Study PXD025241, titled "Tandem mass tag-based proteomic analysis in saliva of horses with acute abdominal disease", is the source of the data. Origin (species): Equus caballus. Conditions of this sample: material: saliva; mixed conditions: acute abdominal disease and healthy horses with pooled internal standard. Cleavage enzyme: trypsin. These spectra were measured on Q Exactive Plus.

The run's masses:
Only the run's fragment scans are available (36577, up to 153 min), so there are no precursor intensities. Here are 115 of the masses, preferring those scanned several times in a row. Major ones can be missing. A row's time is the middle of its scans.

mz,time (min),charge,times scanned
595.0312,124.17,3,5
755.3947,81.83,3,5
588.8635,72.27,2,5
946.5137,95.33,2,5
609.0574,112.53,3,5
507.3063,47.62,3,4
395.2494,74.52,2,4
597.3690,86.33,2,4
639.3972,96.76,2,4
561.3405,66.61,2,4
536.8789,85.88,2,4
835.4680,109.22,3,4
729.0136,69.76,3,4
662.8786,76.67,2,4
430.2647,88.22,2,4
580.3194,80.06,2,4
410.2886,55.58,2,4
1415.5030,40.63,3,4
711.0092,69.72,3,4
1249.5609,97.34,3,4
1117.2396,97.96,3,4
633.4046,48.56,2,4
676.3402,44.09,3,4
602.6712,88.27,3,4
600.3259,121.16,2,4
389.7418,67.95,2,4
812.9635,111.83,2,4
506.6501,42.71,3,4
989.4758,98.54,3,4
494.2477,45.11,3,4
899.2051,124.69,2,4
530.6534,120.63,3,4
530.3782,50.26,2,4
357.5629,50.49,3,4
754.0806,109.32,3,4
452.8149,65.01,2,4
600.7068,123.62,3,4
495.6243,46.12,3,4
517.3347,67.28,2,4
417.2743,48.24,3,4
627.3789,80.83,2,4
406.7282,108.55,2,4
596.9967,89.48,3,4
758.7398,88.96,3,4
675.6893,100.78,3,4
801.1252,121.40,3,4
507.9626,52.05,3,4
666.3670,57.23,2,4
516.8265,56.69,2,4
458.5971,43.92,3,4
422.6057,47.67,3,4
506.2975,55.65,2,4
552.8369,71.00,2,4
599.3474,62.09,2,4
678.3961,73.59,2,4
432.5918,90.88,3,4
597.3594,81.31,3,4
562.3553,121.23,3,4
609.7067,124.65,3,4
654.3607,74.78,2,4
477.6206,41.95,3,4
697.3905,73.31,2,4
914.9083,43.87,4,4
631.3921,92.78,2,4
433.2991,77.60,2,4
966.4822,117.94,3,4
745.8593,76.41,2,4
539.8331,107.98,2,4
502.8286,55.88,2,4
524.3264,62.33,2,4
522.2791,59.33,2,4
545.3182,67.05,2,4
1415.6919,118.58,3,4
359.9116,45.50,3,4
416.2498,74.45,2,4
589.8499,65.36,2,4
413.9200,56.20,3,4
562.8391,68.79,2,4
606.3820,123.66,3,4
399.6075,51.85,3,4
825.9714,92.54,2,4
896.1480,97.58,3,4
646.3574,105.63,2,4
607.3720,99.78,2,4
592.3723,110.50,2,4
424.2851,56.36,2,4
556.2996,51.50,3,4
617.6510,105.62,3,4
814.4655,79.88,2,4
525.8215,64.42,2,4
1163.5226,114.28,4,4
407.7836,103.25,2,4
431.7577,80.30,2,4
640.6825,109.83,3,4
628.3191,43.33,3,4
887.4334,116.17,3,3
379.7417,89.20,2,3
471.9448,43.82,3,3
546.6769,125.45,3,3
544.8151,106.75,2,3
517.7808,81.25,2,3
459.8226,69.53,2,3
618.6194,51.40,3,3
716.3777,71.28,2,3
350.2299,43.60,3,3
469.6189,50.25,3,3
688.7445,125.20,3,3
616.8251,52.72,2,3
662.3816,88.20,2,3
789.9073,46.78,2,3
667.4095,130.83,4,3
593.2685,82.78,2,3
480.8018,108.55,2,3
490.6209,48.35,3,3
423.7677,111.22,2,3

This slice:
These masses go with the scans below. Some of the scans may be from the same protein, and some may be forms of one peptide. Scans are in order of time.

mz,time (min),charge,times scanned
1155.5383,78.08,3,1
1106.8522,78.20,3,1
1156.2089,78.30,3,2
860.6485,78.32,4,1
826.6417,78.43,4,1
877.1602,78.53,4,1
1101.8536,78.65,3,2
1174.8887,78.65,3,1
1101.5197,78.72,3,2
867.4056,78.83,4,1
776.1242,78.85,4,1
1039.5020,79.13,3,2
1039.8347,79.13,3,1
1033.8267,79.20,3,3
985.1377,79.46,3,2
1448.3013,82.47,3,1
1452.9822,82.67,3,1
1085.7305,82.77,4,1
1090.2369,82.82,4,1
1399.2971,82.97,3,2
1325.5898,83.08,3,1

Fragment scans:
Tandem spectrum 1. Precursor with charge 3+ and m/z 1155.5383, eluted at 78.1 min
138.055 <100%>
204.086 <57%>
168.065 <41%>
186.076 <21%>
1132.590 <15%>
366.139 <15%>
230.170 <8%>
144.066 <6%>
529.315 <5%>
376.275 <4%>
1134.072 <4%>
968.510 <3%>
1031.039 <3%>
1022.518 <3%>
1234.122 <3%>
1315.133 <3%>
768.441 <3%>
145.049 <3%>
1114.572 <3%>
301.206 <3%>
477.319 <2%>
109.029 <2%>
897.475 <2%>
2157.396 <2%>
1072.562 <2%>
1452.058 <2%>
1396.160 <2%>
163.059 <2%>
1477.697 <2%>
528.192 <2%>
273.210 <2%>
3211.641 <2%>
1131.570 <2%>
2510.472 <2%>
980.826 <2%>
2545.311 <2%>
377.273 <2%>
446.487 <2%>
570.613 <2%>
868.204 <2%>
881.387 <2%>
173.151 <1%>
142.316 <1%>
First choice: (tmt)-ALDNSSLYAEYQTK(tmt) with an N-glycan of about 1404 Da, composition not settled (90%)
From: Major allergen Equ c 1 (Q95182)
Matched peaks: 376.275 is y1, 477.319 is y2, 768.441 is y4, 897.475 is y5, 968.510 is y6, 1131.570 is y7, 301.206 is b1, 529.315 is b3, 1114.572 is y7-NH3, 273.210 is a1, 138.055 is HexNAc fragment, 144.066 is HexNAc fragment, 168.065 is HexNAc-2H2O, 186.076 is HexNAc-H2O, 204.086 is HexNAc, 366.139 is HexHexNAc, 528.192 is Hex2HexNAc, 1031.039 is Y0 2+, 1132.590 is Y1 2+, 1234.122 is Y2 2+, 1315.133 is Y3 2+, 1396.160 is Y4 2+, 230.170 is cleaved tag

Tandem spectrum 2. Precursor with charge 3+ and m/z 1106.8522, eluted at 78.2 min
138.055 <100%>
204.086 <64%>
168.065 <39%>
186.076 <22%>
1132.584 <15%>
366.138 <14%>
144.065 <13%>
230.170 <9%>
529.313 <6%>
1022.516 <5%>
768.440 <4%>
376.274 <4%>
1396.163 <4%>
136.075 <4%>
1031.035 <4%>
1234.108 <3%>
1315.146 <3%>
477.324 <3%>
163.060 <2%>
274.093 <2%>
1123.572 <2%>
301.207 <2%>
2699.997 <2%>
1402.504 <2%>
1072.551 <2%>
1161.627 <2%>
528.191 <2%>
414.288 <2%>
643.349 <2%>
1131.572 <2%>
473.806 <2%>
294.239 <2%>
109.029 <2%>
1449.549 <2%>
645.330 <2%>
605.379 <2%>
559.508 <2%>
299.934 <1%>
First choice: (tmt)-ALDN(HexNAc3Hex4)SSLYAEYQTK(tmt) (90%)
From: Major allergen Equ c 1 (Q95182)
Matched peaks: 376.274 is y1, 477.324 is y2, 605.379 is y3, 768.440 is y4, 1131.572 is y7, 301.207 is b1, 414.288 is b2, 529.313 is b3, 643.349 is b4, 138.055 is HexNAc fragment, 144.065 is HexNAc fragment, 168.065 is HexNAc-2H2O, 186.076 is HexNAc-H2O, 204.086 is HexNAc, 366.138 is HexHexNAc, 528.191 is Hex2HexNAc, 1031.035 is Y0 2+, 1132.584 is Y1 2+, 1234.108 is Y2 2+, 1315.146 is Y3 2+, 1396.163 is Y4 2+, 136.075 is imm Y, 230.170 is cleaved tag

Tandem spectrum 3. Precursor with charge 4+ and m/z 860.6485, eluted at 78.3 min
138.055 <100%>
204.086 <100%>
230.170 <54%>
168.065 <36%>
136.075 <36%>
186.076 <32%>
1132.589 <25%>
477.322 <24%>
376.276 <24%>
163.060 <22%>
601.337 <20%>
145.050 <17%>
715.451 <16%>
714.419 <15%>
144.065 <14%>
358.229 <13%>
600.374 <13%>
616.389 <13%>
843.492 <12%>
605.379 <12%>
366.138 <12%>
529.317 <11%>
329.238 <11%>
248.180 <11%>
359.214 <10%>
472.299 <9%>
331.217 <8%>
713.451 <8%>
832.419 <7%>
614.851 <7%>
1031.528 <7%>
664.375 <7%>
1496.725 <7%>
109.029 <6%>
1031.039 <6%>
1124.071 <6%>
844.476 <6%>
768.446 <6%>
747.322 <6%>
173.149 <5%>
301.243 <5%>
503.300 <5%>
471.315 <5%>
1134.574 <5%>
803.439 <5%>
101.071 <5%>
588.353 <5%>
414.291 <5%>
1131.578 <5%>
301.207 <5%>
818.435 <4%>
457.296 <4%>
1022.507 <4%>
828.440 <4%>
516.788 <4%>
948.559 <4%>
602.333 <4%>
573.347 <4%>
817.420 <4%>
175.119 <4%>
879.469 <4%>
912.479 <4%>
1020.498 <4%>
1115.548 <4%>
First choice: (tmt)-ALDN(HexNAc2Hex6)SSLYAEYQTK(tmt) (90%)
From: Major allergen Equ c 1 (Q95182)
Matched peaks: 376.276 is y1, 477.322 is y2, 605.379 is y3, 768.446 is y4, 1131.578 is y7, 301.207 is b1, 414.291 is b2, 529.317 is b3, 817.420 is b6, 588.353 is y3-NH3, 879.469 is y5-H2O, 138.055 is HexNAc fragment, 144.065 is HexNAc fragment, 168.065 is HexNAc-2H2O, 186.076 is HexNAc-H2O, 204.086 is HexNAc, 366.138 is HexHexNAc, 1031.039 is Y0 2+, 1132.589 is Y1 2+, 101.071 is imm Q, 136.075 is imm Y, 230.170 is cleaved tag

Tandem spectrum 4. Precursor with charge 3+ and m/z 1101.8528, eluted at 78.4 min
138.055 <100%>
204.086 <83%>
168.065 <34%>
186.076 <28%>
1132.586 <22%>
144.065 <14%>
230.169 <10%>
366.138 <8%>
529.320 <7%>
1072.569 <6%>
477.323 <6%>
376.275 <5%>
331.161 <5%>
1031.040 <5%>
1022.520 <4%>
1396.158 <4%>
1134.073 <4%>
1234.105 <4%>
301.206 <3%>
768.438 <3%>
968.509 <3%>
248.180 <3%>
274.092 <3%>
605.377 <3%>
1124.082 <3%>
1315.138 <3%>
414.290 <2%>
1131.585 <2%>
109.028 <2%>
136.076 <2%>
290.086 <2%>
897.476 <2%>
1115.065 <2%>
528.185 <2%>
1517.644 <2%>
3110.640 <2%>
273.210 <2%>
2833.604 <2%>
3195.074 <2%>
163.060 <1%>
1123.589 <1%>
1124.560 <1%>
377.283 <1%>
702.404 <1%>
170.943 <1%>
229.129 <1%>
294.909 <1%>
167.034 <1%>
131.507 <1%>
First choice: (tmt)-ALDNSSLYAEYQTK(tmt), glycosylated (about 1241 Da of glycan, composition uncertain), taking the precursor as the M+1 isotope peak (90%)
From: Major allergen Equ c 1 (Q95182)
Matched peaks: 376.275 is y1, 477.323 is y2, 605.377 is y3, 768.438 is y4, 897.476 is y5, 968.509 is y6, 1131.585 is y7, 301.206 is b1, 414.290 is b2, 529.320 is b3, 273.210 is a1, 138.055 is HexNAc fragment, 144.065 is HexNAc fragment, 168.065 is HexNAc-2H2O, 186.076 is HexNAc-H2O, 204.086 is HexNAc, 366.138 is HexHexNAc, 528.185 is Hex2HexNAc, 1031.040 is Y0 2+, 1132.586 is Y1 2+, 1234.105 is Y2 2+, 1315.138 is Y3 2+, 1396.158 is Y4 2+, 136.076 is imm Y, 230.169 is cleaved tag

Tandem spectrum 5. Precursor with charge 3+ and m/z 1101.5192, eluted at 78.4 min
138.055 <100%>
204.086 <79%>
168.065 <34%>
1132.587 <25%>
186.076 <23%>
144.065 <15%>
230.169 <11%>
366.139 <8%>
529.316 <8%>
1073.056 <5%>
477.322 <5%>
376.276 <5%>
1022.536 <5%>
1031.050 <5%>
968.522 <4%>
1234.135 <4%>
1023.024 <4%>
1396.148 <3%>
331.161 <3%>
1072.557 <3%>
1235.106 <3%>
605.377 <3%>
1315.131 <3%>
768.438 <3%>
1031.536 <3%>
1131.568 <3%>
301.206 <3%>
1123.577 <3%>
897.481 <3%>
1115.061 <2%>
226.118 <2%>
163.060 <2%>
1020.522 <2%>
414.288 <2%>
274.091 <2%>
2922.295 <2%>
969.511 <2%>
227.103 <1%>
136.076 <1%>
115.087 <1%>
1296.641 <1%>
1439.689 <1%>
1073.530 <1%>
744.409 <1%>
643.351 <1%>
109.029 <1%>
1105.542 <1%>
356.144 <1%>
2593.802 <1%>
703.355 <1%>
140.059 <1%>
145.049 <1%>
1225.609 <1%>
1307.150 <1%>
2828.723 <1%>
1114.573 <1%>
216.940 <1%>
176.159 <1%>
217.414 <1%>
First choice: (tmt)-ALDNSSLYAEYQTK(tmt) with an N-glycan of about 1241 Da, composition not settled (90%)
From: Major allergen Equ c 1 (Q95182)
Matched peaks: 376.276 is y1, 477.322 is y2, 605.377 is y3, 768.438 is y4, 897.481 is y5, 968.522 is y6, 1131.568 is y7, 301.206 is b1, 414.288 is b2, 529.316 is b3, 643.351 is b4, 1114.573 is y7-NH3, 1439.689 is b11-NH3, 138.055 is HexNAc fragment, 144.065 is HexNAc fragment, 168.065 is HexNAc-2H2O, 186.076 is HexNAc-H2O, 204.086 is HexNAc, 366.139 is HexHexNAc, 1031.050 is Y0 2+, 1132.587 is Y1 2+, 1234.135 is Y2 2+, 1307.150 is Y2+Fuc 2+, 1315.131 is Y3 2+, 136.076 is imm Y, 230.169 is cleaved tag

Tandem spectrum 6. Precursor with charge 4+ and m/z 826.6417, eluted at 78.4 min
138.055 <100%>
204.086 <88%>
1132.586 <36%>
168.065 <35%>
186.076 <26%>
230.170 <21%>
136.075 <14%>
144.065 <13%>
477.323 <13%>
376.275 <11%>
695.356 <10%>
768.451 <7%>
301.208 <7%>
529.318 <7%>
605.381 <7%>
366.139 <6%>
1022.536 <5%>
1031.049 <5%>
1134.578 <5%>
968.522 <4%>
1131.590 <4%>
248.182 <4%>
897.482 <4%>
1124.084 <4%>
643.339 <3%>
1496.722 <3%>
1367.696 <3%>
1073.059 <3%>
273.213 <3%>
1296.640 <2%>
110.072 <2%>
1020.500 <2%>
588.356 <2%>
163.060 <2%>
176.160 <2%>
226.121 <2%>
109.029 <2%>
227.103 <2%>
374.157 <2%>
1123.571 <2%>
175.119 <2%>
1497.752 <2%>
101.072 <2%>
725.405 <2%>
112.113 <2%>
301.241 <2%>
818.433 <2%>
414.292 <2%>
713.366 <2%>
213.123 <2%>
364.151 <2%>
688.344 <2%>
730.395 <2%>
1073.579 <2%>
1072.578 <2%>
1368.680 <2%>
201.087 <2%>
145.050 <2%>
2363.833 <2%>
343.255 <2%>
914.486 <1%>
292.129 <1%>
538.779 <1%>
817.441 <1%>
First choice: (tmt)-ALDNSSLYAEYQTK(tmt) with an N-glycan of about 1241 Da, composition not settled, taking the precursor as the M+1 isotope peak (90%)
From: Major allergen Equ c 1 (Q95182)
Matched peaks: 376.275 is y1, 477.323 is y2, 605.381 is y3, 768.451 is y4, 897.482 is y5, 968.522 is y6, 1131.590 is y7, 301.208 is b1, 414.292 is b2, 529.318 is b3, 730.395 is b5, 588.356 is y3-NH3, 713.366 is b5-NH3, 273.213 is a1, 138.055 is HexNAc fragment, 144.065 is HexNAc fragment, 168.065 is HexNAc-2H2O, 186.076 is HexNAc-H2O, 204.086 is HexNAc, 366.139 is HexHexNAc, 1031.049 is Y0 2+, 1132.586 is Y1 2+, 201.087 is internal-AE, 292.129 is internal-YQ, 364.151 is internal-YAE, 101.072 is imm Q, 136.075 is imm Y, 230.170 is cleaved tag

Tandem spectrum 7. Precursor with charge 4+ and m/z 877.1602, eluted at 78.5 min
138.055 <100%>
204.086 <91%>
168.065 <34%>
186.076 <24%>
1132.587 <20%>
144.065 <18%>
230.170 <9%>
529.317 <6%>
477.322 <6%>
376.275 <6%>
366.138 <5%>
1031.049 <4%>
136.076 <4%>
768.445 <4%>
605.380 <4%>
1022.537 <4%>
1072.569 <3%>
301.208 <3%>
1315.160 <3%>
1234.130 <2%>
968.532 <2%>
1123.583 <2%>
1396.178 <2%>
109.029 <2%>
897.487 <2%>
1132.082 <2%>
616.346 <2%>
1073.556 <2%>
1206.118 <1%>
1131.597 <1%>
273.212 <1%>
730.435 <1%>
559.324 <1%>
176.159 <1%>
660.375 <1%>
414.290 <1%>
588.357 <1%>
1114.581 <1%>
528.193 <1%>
First choice: (tmt)-ALDNSSLYAEYQTK(tmt) plus an N-glycan near 1445 Da; its composition is open (90%)
From: Major allergen Equ c 1 (Q95182)
Matched peaks: 376.275 is y1, 477.322 is y2, 605.380 is y3, 768.445 is y4, 897.487 is y5, 968.532 is y6, 1131.597 is y7, 301.208 is b1, 414.290 is b2, 529.317 is b3, 588.357 is y3-NH3, 273.212 is a1, 138.055 is HexNAc fragment, 144.065 is HexNAc fragment, 168.065 is HexNAc-2H2O, 186.076 is HexNAc-H2O, 204.086 is HexNAc, 366.138 is HexHexNAc, 528.193 is Hex2HexNAc, 1031.049 is Y0 2+, 1132.587 is Y1 2+, 1234.130 is Y2 2+, 1315.160 is Y3 2+, 1396.178 is Y4 2+, 136.076 is imm Y, 230.170 is cleaved tag

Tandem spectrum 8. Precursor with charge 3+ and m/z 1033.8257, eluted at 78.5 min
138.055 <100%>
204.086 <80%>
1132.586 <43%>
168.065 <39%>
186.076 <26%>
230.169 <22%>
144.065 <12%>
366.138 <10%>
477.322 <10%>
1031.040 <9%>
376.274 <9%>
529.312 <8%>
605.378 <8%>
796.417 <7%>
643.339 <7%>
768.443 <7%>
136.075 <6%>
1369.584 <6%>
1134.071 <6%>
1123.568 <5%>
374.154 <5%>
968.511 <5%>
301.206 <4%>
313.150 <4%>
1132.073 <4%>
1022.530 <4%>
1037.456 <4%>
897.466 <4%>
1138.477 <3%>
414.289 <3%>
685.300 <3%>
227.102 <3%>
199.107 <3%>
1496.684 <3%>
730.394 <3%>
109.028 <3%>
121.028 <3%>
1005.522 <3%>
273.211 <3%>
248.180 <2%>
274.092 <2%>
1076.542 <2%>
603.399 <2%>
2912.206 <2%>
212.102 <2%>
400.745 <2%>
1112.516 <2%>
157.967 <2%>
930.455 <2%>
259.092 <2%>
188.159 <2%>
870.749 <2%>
First choice: (tmt)-ALDNSSLYAEYQTK(tmt) carrying about 1038 Da of N-glycan of unsettled composition (90%)
From: Major allergen Equ c 1 (Q95182)
Matched peaks: 376.274 is y1, 477.322 is y2, 605.378 is y3, 768.443 is y4, 968.511 is y6, 301.206 is b1, 414.289 is b2, 529.312 is b3, 730.394 is b5, 1076.542 is b8-NH3, 273.211 is a1, 138.055 is HexNAc fragment, 144.065 is HexNAc fragment, 168.065 is HexNAc-2H2O, 186.076 is HexNAc-H2O, 204.086 is HexNAc, 366.138 is HexHexNAc, 1031.040 is Y0 2+, 1132.586 is Y1 2+, 136.075 is imm Y, 230.169 is cleaved tag

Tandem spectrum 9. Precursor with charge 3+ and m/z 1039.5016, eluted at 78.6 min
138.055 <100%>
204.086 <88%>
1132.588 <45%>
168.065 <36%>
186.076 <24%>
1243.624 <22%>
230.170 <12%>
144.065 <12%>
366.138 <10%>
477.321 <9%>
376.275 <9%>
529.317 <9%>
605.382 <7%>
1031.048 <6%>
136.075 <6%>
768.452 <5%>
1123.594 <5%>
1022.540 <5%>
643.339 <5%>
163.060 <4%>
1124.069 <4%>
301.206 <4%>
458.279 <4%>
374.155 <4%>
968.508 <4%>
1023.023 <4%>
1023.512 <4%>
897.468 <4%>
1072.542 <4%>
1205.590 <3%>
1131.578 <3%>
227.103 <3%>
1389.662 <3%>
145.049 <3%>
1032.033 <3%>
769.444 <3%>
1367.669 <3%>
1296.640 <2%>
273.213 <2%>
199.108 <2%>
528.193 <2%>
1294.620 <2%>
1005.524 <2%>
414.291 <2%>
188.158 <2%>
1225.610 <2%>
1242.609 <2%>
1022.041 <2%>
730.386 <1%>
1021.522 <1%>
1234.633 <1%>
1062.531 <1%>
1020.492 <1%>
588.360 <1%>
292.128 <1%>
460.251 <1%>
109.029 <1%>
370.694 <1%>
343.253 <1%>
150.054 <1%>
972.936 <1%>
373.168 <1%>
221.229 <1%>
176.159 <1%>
First choice: (tmt)-ALDNSSLYAEYQTK(tmt) plus an N-glycan near 1054 Da; its composition is open, taking the precursor as the M+1 isotope peak (90%)
From: Major allergen Equ c 1 (Q95182)
Matched peaks: 376.275 is y1, 477.321 is y2, 605.382 is y3, 768.452 is y4, 968.508 is y6, 1131.578 is y7, 301.206 is b1, 414.291 is b2, 529.317 is b3, 730.386 is b5, 588.360 is y3-NH3, 273.213 is a1, 138.055 is HexNAc fragment, 144.065 is HexNAc fragment, 168.065 is HexNAc-2H2O, 186.076 is HexNAc-H2O, 204.086 is HexNAc, 366.138 is HexHexNAc, 528.193 is Hex2HexNAc, 1031.048 is Y0 2+, 1132.588 is Y1 2+, 292.128 is internal-YQ, 136.075 is imm Y, 230.170 is cleaved tag

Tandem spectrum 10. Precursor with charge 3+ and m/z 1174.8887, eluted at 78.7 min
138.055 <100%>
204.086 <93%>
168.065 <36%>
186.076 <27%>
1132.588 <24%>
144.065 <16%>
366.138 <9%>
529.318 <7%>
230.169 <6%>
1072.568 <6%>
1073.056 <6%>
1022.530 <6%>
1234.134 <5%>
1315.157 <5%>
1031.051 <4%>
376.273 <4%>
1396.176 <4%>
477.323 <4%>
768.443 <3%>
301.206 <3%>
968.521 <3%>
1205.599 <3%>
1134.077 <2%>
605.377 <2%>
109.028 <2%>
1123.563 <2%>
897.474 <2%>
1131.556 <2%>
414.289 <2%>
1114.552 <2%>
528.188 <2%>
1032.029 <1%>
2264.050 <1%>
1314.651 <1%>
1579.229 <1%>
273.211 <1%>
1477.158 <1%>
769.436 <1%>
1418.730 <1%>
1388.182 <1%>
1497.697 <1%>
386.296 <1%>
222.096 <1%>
First choice: (tmt)-ALDNSSLYAEYQTK(tmt) with an N-glycan of about 1461 Da, composition not settled, taking the precursor as the M+1 isotope peak (90%)
From: Major allergen Equ c 1 (Q95182)
Matched peaks: 376.273 is y1, 477.323 is y2, 605.377 is y3, 768.443 is y4, 897.474 is y5, 968.521 is y6, 1418.730 is y10, 301.206 is b1, 414.289 is b2, 529.318 is b3, 1114.552 is y7-NH3, 273.211 is a1, 386.296 is a2, 138.055 is HexNAc fragment, 144.065 is HexNAc fragment, 168.065 is HexNAc-2H2O, 186.076 is HexNAc-H2O, 204.086 is HexNAc, 366.138 is HexHexNAc, 528.188 is Hex2HexNAc, 1031.051 is Y0 2+, 1132.588 is Y1 2+, 1234.134 is Y2 2+, 1315.157 is Y3 2+, 1396.176 is Y4 2+, 230.169 is cleaved tag

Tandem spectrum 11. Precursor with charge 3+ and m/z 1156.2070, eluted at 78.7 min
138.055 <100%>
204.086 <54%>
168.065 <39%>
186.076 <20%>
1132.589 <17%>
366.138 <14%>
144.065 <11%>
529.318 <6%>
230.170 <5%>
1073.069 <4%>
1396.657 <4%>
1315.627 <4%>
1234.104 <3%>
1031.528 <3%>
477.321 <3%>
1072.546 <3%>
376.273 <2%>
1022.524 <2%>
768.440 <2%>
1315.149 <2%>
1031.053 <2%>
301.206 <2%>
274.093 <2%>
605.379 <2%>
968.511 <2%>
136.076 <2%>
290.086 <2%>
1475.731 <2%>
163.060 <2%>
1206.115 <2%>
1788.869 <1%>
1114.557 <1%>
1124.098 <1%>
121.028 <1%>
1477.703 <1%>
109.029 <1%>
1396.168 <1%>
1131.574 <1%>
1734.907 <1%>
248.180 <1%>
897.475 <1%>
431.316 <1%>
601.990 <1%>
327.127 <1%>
First choice: (tmt)-ALDNSSLYAEYQTK(tmt) carrying about 1404 Da of N-glycan of unsettled composition, taking the precursor as the M+2 isotope peak (90%)
From: Major allergen Equ c 1 (Q95182)
Matched peaks: 376.273 is y1, 477.321 is y2, 605.379 is y3, 768.440 is y4, 897.475 is y5, 968.511 is y6, 1131.574 is y7, 301.206 is b1, 529.318 is b3, 1114.557 is y7-NH3, 138.055 is HexNAc fragment, 144.065 is HexNAc fragment, 168.065 is HexNAc-2H2O, 186.076 is HexNAc-H2O, 204.086 is HexNAc, 366.138 is HexHexNAc, 1031.053 is Y0 2+, 1132.589 is Y1 2+, 1234.104 is Y2 2+, 1315.149 is Y3 2+, 1396.168 is Y4 2+, 136.076 is imm Y, 230.170 is cleaved tag

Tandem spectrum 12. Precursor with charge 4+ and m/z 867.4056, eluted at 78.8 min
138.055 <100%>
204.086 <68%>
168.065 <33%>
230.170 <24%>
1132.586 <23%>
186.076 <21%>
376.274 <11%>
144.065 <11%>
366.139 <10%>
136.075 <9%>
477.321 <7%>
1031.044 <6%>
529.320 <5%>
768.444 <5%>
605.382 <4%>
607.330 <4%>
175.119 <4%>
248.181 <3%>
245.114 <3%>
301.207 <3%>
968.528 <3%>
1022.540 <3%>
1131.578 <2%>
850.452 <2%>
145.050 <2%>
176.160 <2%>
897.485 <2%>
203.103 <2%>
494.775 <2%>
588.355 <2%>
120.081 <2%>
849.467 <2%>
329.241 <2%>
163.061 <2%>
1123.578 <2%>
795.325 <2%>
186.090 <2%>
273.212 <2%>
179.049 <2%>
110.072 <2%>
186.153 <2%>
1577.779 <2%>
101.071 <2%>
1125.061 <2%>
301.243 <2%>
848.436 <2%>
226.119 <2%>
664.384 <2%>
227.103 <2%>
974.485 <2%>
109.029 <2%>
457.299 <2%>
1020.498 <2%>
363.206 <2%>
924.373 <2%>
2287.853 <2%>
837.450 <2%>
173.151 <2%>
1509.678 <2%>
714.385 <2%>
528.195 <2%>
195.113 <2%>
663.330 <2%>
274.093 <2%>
First choice: (tmt)-ALDNSSLYAEYQTK(tmt) with an N-glycan of about 1404 Da, composition not settled, taking the precursor as the M+2 isotope peak (90%)
From: Major allergen Equ c 1 (Q95182)
Matched peaks: 376.274 is y1, 477.321 is y2, 605.382 is y3, 768.444 is y4, 897.485 is y5, 968.528 is y6, 1131.578 is y7, 301.207 is b1, 529.320 is b3, 588.355 is y3-NH3, 273.212 is a1, 138.055 is HexNAc fragment, 144.065 is HexNAc fragment, 168.065 is HexNAc-2H2O, 186.076 is HexNAc-H2O, 204.086 is HexNAc, 366.139 is HexHexNAc, 528.195 is Hex2HexNAc, 1031.044 is Y0 2+, 1132.586 is Y1 2+, 101.071 is imm Q, 136.075 is imm Y, 230.170 is cleaved tag

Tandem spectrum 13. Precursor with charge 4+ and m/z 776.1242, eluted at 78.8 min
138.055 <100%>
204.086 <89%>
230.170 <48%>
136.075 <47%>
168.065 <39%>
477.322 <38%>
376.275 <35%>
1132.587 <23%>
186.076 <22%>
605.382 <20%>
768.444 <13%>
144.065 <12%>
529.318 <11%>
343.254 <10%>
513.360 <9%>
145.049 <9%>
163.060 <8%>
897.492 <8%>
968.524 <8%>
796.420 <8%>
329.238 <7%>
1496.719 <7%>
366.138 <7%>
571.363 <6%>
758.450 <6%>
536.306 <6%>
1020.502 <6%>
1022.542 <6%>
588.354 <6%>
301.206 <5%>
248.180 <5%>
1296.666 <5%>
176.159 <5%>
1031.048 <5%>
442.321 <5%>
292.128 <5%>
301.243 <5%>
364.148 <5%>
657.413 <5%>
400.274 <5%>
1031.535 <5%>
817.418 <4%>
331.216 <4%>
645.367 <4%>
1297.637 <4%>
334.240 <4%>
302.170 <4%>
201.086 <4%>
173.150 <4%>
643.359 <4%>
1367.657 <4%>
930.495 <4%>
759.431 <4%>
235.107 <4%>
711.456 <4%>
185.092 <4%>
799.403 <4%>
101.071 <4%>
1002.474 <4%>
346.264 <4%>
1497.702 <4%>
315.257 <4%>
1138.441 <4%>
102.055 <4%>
First choice: (tmt)-ALDNSSLYAEYQTK(tmt), glycosylated (about 1038 Da of glycan, composition uncertain), taking the precursor as the M+2 isotope peak (90%)
From: Major allergen Equ c 1 (Q95182)
Matched peaks: 376.275 is y1, 477.322 is y2, 605.382 is y3, 768.444 is y4, 897.492 is y5, 968.524 is y6, 301.206 is b1, 529.318 is b3, 643.359 is b4, 817.418 is b6, 588.354 is y3-NH3, 799.403 is b6-H2O, 138.055 is HexNAc fragment, 144.065 is HexNAc fragment, 168.065 is HexNAc-2H2O, 186.076 is HexNAc-H2O, 204.086 is HexNAc, 366.138 is HexHexNAc, 1031.048 is Y0 2+, 1132.587 is Y1 2+, 201.086 is internal-AE, 235.107 is internal-YA, 292.128 is internal-YQ, 364.148 is internal-YAE, 101.071 is imm Q, 102.055 is imm E, 136.075 is imm Y, 230.170 is cleaved tag

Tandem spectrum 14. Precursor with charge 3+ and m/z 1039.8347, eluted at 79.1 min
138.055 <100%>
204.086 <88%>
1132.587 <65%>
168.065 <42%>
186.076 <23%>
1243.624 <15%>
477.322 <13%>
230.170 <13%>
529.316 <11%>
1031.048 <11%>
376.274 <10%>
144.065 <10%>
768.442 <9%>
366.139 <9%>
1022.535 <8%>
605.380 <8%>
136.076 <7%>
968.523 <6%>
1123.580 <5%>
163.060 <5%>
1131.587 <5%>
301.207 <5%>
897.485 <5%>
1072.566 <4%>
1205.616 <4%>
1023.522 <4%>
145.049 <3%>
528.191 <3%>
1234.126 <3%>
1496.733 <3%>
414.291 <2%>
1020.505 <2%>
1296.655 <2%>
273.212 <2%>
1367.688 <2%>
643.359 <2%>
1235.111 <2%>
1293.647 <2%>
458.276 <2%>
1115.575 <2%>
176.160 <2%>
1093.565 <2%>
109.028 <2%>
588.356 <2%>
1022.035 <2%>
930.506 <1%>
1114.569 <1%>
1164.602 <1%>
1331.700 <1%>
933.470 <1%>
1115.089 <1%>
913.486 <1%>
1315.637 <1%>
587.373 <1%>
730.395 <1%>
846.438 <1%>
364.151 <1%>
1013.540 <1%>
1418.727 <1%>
First choice: (tmt)-ALDNSSLYAEYQTK(tmt) plus an N-glycan near 1054 Da; its composition is open, taking the precursor as the M+2 isotope peak (90%)
From: Major allergen Equ c 1 (Q95182)
Matched peaks: 376.274 is y1, 477.322 is y2, 605.380 is y3, 768.442 is y4, 897.485 is y5, 968.523 is y6, 1131.587 is y7, 1331.700 is y9, 1418.727 is y10, 301.207 is b1, 414.291 is b2, 529.316 is b3, 643.359 is b4, 730.395 is b5, 930.506 is b7, 1093.565 is b8, 1164.602 is b9, 1293.647 is b10, 587.373 is y3-H2O, 588.356 is y3-NH3, 913.486 is b7-NH3, 273.212 is a1, 138.055 is HexNAc fragment, 144.065 is HexNAc fragment, 168.065 is HexNAc-2H2O, 186.076 is HexNAc-H2O, 204.086 is HexNAc, 366.139 is HexHexNAc, 528.191 is Hex2HexNAc, 1031.048 is Y0 2+, 1132.587 is Y1 2+, 1234.126 is Y2 2+, 364.151 is internal-YAE, 136.076 is imm Y, 230.170 is cleaved tag

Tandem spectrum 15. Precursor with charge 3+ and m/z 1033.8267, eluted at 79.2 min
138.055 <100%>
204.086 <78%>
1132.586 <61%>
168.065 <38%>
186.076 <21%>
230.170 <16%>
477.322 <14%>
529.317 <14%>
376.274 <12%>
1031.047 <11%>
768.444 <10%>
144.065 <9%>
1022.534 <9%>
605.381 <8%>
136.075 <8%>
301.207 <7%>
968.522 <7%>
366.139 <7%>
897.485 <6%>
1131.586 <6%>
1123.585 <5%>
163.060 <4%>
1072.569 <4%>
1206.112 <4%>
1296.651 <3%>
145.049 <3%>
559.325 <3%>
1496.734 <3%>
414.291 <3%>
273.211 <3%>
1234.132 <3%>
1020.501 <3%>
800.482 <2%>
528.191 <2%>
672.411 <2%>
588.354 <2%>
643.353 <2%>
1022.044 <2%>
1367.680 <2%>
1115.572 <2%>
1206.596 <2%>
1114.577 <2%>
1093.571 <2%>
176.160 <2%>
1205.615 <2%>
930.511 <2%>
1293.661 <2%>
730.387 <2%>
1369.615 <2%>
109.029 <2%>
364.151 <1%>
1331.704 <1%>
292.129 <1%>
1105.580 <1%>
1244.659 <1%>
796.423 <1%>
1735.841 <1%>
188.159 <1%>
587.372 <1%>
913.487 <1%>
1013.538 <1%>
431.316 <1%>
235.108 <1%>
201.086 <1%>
First choice: (tmt)-ALDN(HexNAc2Hex3Fuc1)SSLYAEYQTK(tmt) (90%)
From: Major allergen Equ c 1 (Q95182)
Matched peaks: 376.274 is y1, 477.322 is y2, 605.381 is y3, 768.444 is y4, 897.485 is y5, 968.522 is y6, 1131.586 is y7, 1244.659 is y8, 1331.704 is y9, 301.207 is b1, 414.291 is b2, 529.317 is b3, 730.387 is b5, 930.511 is b7, 1093.571 is b8, 1293.661 is b10, 587.372 is y3-H2O, 588.354 is y3-NH3, 913.487 is b7-NH3, 273.211 is a1, 138.055 is HexNAc fragment, 144.065 is HexNAc fragment, 168.065 is HexNAc-2H2O, 186.076 is HexNAc-H2O, 204.086 is HexNAc, 366.139 is HexHexNAc, 528.191 is Hex2HexNAc, 1031.047 is Y0 2+, 1132.586 is Y1 2+, 1205.615 is Y1+Fuc 2+, 1234.132 is Y2 2+, 201.086 is internal-AE, 235.108 is internal-YA, 292.129 is internal-YQ, 364.151 is internal-YAE, 136.075 is imm Y, 230.170 is cleaved tag, 1206.112 is Y1+Fuc 2+ isotope

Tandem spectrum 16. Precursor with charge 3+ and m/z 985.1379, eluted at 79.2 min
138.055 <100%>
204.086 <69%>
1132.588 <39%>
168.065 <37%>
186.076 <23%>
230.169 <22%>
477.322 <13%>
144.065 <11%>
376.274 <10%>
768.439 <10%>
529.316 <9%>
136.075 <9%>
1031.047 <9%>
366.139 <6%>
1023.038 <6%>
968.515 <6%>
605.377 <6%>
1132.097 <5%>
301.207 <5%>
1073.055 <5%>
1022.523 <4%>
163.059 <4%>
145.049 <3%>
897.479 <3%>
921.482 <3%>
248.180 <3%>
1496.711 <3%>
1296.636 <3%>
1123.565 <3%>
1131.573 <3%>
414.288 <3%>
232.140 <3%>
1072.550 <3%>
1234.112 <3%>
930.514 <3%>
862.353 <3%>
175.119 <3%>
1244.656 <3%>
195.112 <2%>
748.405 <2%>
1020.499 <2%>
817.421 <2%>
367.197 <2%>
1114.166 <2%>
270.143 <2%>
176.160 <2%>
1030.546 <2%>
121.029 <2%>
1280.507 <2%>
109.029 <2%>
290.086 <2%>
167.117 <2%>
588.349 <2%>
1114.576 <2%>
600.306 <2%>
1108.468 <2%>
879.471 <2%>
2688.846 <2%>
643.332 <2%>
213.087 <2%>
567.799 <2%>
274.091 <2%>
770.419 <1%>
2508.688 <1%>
First choice: (tmt)-ALDN(HexNAc2Hex3)SSLYAEYQTK(tmt) (90%)
From: Major allergen Equ c 1 (Q95182)
Matched peaks: 376.274 is y1, 477.322 is y2, 605.377 is y3, 768.439 is y4, 897.479 is y5, 968.515 is y6, 1131.573 is y7, 1244.656 is y8, 301.207 is b1, 414.288 is b2, 529.316 is b3, 817.421 is b6, 930.514 is b7, 588.349 is y3-NH3, 879.471 is y5-H2O, 1114.576 is y7-NH3, 138.055 is HexNAc fragment, 144.065 is HexNAc fragment, 168.065 is HexNAc-2H2O, 186.076 is HexNAc-H2O, 204.086 is HexNAc, 366.139 is HexHexNAc, 1031.047 is Y0 2+, 1132.588 is Y1 2+, 1234.112 is Y2 2+, 136.075 is imm Y, 230.169 is cleaved tag

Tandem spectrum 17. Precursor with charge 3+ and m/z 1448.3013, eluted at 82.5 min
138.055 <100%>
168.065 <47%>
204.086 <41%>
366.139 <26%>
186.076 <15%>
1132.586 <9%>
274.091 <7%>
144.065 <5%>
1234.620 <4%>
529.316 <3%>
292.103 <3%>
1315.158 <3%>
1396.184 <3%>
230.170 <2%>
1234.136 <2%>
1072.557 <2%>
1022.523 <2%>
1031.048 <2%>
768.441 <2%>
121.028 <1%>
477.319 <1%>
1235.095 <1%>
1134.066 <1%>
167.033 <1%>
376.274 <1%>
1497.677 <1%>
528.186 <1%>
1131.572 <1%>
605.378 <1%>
First choice: (tmt)-ALDNSSLYAEYQTK(tmt) with an N-glycan of about 2280 Da, composition not settled, taking the precursor as the M+2 isotope peak (90%)
From: Major allergen Equ c 1 (Q95182)
Matched peaks: 376.274 is y1, 477.319 is y2, 605.378 is y3, 768.441 is y4, 1131.572 is y7, 529.316 is b3, 138.055 is HexNAc fragment, 144.065 is HexNAc fragment, 168.065 is HexNAc-2H2O, 186.076 is HexNAc-H2O, 204.086 is HexNAc, 366.139 is HexHexNAc, 528.186 is Hex2HexNAc, 1031.048 is Y0 2+, 1132.586 is Y1 2+, 1315.158 is Y3 2+, 1396.184 is Y4 2+, 230.170 is cleaved tag

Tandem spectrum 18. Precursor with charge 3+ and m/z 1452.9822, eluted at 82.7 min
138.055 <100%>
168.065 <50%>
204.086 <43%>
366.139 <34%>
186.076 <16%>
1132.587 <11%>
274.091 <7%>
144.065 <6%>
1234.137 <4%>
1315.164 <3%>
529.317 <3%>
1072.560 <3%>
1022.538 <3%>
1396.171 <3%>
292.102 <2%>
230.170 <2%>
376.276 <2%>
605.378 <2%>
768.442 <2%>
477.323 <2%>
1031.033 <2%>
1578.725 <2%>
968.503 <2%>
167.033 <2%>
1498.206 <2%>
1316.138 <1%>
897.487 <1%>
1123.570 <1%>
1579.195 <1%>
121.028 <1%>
First choice: (tmt)-ALDNSSLYAEYQTK(tmt) plus an N-glycan near 2296 Da; its composition is open (90%)
From: Major allergen Equ c 1 (Q95182)
Matched peaks: 376.276 is y1, 477.323 is y2, 605.378 is y3, 768.442 is y4, 897.487 is y5, 529.317 is b3, 138.055 is HexNAc fragment, 144.065 is HexNAc fragment, 168.065 is HexNAc-2H2O, 186.076 is HexNAc-H2O, 204.086 is HexNAc, 366.139 is HexHexNAc, 1031.033 is Y0 2+, 1132.587 is Y1 2+, 1234.137 is Y2 2+, 1315.164 is Y3 2+, 1396.171 is Y4 2+, 230.170 is cleaved tag

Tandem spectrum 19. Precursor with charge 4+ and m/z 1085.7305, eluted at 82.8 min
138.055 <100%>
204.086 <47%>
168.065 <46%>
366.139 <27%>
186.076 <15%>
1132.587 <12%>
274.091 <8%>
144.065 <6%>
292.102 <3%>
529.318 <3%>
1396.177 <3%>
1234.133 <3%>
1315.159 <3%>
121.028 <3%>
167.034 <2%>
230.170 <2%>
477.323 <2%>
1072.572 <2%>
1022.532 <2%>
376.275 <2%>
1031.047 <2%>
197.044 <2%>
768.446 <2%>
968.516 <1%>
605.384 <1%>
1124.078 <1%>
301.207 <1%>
First choice: (tmt)-ALDN(HexNAc5Hex6NeuAc1)SSLYAEYQTK(tmt) (90%)
From: Major allergen Equ c 1 (Q95182)
Matched peaks: 376.275 is y1, 477.323 is y2, 605.384 is y3, 768.446 is y4, 968.516 is y6, 301.207 is b1, 529.318 is b3, 138.055 is HexNAc fragment, 144.065 is HexNAc fragment, 168.065 is HexNAc-2H2O, 186.076 is HexNAc-H2O, 204.086 is HexNAc, 274.091 is NeuAc-H2O, 292.102 is NeuAc, 366.139 is HexHexNAc, 1031.047 is Y0 2+, 1132.587 is Y1 2+, 1234.133 is Y2 2+, 1315.159 is Y3 2+, 1396.177 is Y4 2+, 230.170 is cleaved tag

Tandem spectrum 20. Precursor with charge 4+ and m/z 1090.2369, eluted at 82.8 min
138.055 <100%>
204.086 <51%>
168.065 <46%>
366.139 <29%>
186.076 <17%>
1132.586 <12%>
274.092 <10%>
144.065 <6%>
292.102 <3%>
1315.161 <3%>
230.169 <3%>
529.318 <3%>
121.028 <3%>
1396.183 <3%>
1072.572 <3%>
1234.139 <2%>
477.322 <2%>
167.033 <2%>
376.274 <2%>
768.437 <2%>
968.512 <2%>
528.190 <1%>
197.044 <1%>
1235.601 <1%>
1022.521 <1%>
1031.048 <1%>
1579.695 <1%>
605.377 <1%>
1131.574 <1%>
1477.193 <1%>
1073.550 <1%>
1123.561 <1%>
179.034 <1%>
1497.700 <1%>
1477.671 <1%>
First choice: (tmt)-ALDNSSLYAEYQTK(tmt) with an N-glycan of about 2296 Da, composition not settled, taking the precursor as the M+1 isotope peak (90%)
From: Major allergen Equ c 1 (Q95182)
Matched peaks: 376.274 is y1, 477.322 is y2, 605.377 is y3, 768.437 is y4, 968.512 is y6, 1131.574 is y7, 529.318 is b3, 138.055 is HexNAc fragment, 144.065 is HexNAc fragment, 168.065 is HexNAc-2H2O, 186.076 is HexNAc-H2O, 204.086 is HexNAc, 366.139 is HexHexNAc, 528.190 is Hex2HexNAc, 1031.048 is Y0 2+, 1132.586 is Y1 2+, 1234.139 is Y2 2+, 1315.161 is Y3 2+, 1396.183 is Y4 2+, 1477.193 is Y5 2+, 230.169 is cleaved tag

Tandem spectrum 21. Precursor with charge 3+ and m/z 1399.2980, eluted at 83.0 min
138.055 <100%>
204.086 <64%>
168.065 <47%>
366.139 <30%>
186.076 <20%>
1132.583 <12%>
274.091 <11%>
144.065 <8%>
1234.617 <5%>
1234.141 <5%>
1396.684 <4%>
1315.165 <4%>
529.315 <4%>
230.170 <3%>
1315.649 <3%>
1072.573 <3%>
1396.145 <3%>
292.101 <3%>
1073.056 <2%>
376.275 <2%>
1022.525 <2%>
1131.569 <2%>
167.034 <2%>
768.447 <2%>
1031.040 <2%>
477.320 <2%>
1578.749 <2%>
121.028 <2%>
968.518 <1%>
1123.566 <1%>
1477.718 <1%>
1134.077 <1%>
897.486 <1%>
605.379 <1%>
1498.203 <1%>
First choice: (tmt)-ALDNSSLYAEYQTK(tmt), glycosylated (about 2134 Da of glycan, composition uncertain), taking the precursor as the M+1 isotope peak (90%)
From: Major allergen Equ c 1 (Q95182)
Matched peaks: 376.275 is y1, 477.320 is y2, 605.379 is y3, 768.447 is y4, 897.486 is y5, 968.518 is y6, 1131.569 is y7, 529.315 is b3, 138.055 is HexNAc fragment, 144.065 is HexNAc fragment, 168.065 is HexNAc-2H2O, 186.076 is HexNAc-H2O, 204.086 is HexNAc, 366.139 is HexHexNAc, 1031.040 is Y0 2+, 1132.583 is Y1 2+, 1234.141 is Y2 2+, 1315.165 is Y3 2+, 230.170 is cleaved tag

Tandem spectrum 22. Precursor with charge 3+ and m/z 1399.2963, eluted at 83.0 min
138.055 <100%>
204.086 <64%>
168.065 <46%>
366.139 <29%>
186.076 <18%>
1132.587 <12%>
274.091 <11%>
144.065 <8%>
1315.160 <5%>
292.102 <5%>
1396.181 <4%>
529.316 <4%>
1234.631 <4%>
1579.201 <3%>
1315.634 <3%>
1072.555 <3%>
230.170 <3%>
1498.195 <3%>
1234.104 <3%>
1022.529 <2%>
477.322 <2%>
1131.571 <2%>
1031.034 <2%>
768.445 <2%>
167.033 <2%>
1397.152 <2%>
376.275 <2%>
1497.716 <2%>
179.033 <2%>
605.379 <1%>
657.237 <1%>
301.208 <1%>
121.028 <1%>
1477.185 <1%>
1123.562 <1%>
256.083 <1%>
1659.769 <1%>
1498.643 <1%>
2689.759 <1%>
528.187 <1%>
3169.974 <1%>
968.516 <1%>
First choice: (tmt)-ALDNSSLYAEYQTK(tmt) carrying about 2134 Da of N-glycan of unsettled composition, taking the precursor as the M+1 isotope peak (90%)
From: Major allergen Equ c 1 (Q95182)
Matched peaks: 376.275 is y1, 477.322 is y2, 605.379 is y3, 768.445 is y4, 968.516 is y6, 1131.571 is y7, 301.208 is b1, 529.316 is b3, 138.055 is HexNAc fragment, 144.065 is HexNAc fragment, 168.065 is HexNAc-2H2O, 186.076 is HexNAc-H2O, 204.086 is HexNAc, 366.139 is HexHexNAc, 528.187 is Hex2HexNAc, 1031.034 is Y0 2+, 1132.587 is Y1 2+, 1315.160 is Y3 2+, 1396.181 is Y4 2+, 1477.185 is Y5 2+, 230.170 is cleaved tag

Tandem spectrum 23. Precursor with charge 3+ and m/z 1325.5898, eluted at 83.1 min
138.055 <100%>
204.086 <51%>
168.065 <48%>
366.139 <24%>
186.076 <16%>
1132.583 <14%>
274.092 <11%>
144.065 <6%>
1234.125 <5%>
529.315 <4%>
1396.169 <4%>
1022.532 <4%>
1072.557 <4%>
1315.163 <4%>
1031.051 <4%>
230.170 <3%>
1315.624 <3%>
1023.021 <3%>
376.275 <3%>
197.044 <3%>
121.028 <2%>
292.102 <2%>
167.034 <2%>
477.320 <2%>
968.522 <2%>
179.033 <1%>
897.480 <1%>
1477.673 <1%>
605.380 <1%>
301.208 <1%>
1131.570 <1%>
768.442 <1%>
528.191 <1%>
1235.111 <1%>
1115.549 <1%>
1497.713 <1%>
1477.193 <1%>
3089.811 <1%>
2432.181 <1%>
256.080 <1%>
First choice: (tmt)-ALDN(HexNAc4Hex5NeuAc1)SSLYAEYQTK(tmt) (90%)
From: Major allergen Equ c 1 (Q95182)
Matched peaks: 376.275 is y1, 477.320 is y2, 605.380 is y3, 768.442 is y4, 897.480 is y5, 968.522 is y6, 1131.570 is y7, 301.208 is b1, 529.315 is b3, 138.055 is HexNAc fragment, 144.065 is HexNAc fragment, 168.065 is HexNAc-2H2O, 186.076 is HexNAc-H2O, 204.086 is HexNAc, 274.092 is NeuAc-H2O, 292.102 is NeuAc, 366.139 is HexHexNAc, 528.191 is Hex2HexNAc, 1031.051 is Y0 2+, 1132.583 is Y1 2+, 1234.125 is Y2 2+, 1315.163 is Y3 2+, 1396.169 is Y4 2+, 1477.193 is Y5 2+, 230.170 is cleaved tag

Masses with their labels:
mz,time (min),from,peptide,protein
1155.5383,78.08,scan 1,(tmt)-ALDNSSLYAEYQTK(tmt) plus an N-glycan near 1404 Da; its composition is open,Major allergen Equ c 1 (Q95182)
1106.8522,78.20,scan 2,(tmt)-ALDN(HexNAc3Hex4)SSLYAEYQTK(tmt),Major allergen Equ c 1 (Q95182)
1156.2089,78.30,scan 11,"(tmt)-ALDNSSLYAEYQTK(tmt) carrying about 1404 Da of N-glycan of unsettled composition, taking the precursor as the M+2 isotope peak",Major allergen Equ c 1 (Q95182)
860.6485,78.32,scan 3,(tmt)-ALDN(HexNAc2Hex6)SSLYAEYQTK(tmt),Major allergen Equ c 1 (Q95182)
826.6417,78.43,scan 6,"(tmt)-ALDNSSLYAEYQTK(tmt), glycosylated (about 1241 Da of glycan, composition uncertain), taking the precursor as the M+1 isotope peak",Major allergen Equ c 1 (Q95182)
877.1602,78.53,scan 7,(tmt)-ALDNSSLYAEYQTK(tmt) carrying about 1445 Da of N-glycan of unsettled composition,Major allergen Equ c 1 (Q95182)
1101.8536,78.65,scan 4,"(tmt)-ALDNSSLYAEYQTK(tmt), glycosylated (about 1241 Da of glycan, composition uncertain), taking the precursor as the M+1 isotope peak",Major allergen Equ c 1 (Q95182)
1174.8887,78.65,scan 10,"(tmt)-ALDNSSLYAEYQTK(tmt) with an N-glycan of about 1461 Da, composition not settled, taking the precursor as the M+1 isotope peak",Major allergen Equ c 1 (Q95182)
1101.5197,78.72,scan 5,"(tmt)-ALDNSSLYAEYQTK(tmt), glycosylated (about 1241 Da of glycan, composition uncertain)",Major allergen Equ c 1 (Q95182)
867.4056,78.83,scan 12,"(tmt)-ALDNSSLYAEYQTK(tmt) carrying about 1404 Da of N-glycan of unsettled composition, taking the precursor as the M+2 isotope peak",Major allergen Equ c 1 (Q95182)
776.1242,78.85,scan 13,"(tmt)-ALDNSSLYAEYQTK(tmt), glycosylated (about 1038 Da of glycan, composition uncertain), taking the precursor as the M+2 isotope peak",Major allergen Equ c 1 (Q95182)
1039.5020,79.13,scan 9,"(tmt)-ALDNSSLYAEYQTK(tmt), glycosylated (about 1054 Da of glycan, composition uncertain), taking the precursor as the M+1 isotope peak",Major allergen Equ c 1 (Q95182)
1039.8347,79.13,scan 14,"(tmt)-ALDNSSLYAEYQTK(tmt), glycosylated (about 1054 Da of glycan, composition uncertain), taking the precursor as the M+2 isotope peak",Major allergen Equ c 1 (Q95182)
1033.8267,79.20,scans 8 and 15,"(tmt)-ALDNSSLYAEYQTK(tmt) with an N-glycan of about 1038 Da, composition not settled",Major allergen Equ c 1 (Q95182)
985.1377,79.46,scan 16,(tmt)-ALDN(HexNAc2Hex3)SSLYAEYQTK(tmt),Major allergen Equ c 1 (Q95182)
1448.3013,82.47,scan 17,"(tmt)-ALDNSSLYAEYQTK(tmt) carrying about 2280 Da of N-glycan of unsettled composition, taking the precursor as the M+2 isotope peak",Major allergen Equ c 1 (Q95182)
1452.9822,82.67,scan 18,(tmt)-ALDNSSLYAEYQTK(tmt) carrying about 2296 Da of N-glycan of unsettled composition,Major allergen Equ c 1 (Q95182)
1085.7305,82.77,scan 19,(tmt)-ALDN(HexNAc5Hex6NeuAc1)SSLYAEYQTK(tmt),Major allergen Equ c 1 (Q95182)
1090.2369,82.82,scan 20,"(tmt)-ALDNSSLYAEYQTK(tmt), glycosylated (about 2296 Da of glycan, composition uncertain), taking the precursor as the M+1 isotope peak",Major allergen Equ c 1 (Q95182)
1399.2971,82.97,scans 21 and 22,"(tmt)-ALDNSSLYAEYQTK(tmt) plus an N-glycan near 2134 Da; its composition is open, taking the precursor as the M+1 isotope peak",Major allergen Equ c 1 (Q95182)
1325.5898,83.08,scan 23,(tmt)-ALDN(HexNAc4Hex5NeuAc1)SSLYAEYQTK(tmt),Major allergen Equ c 1 (Q95182)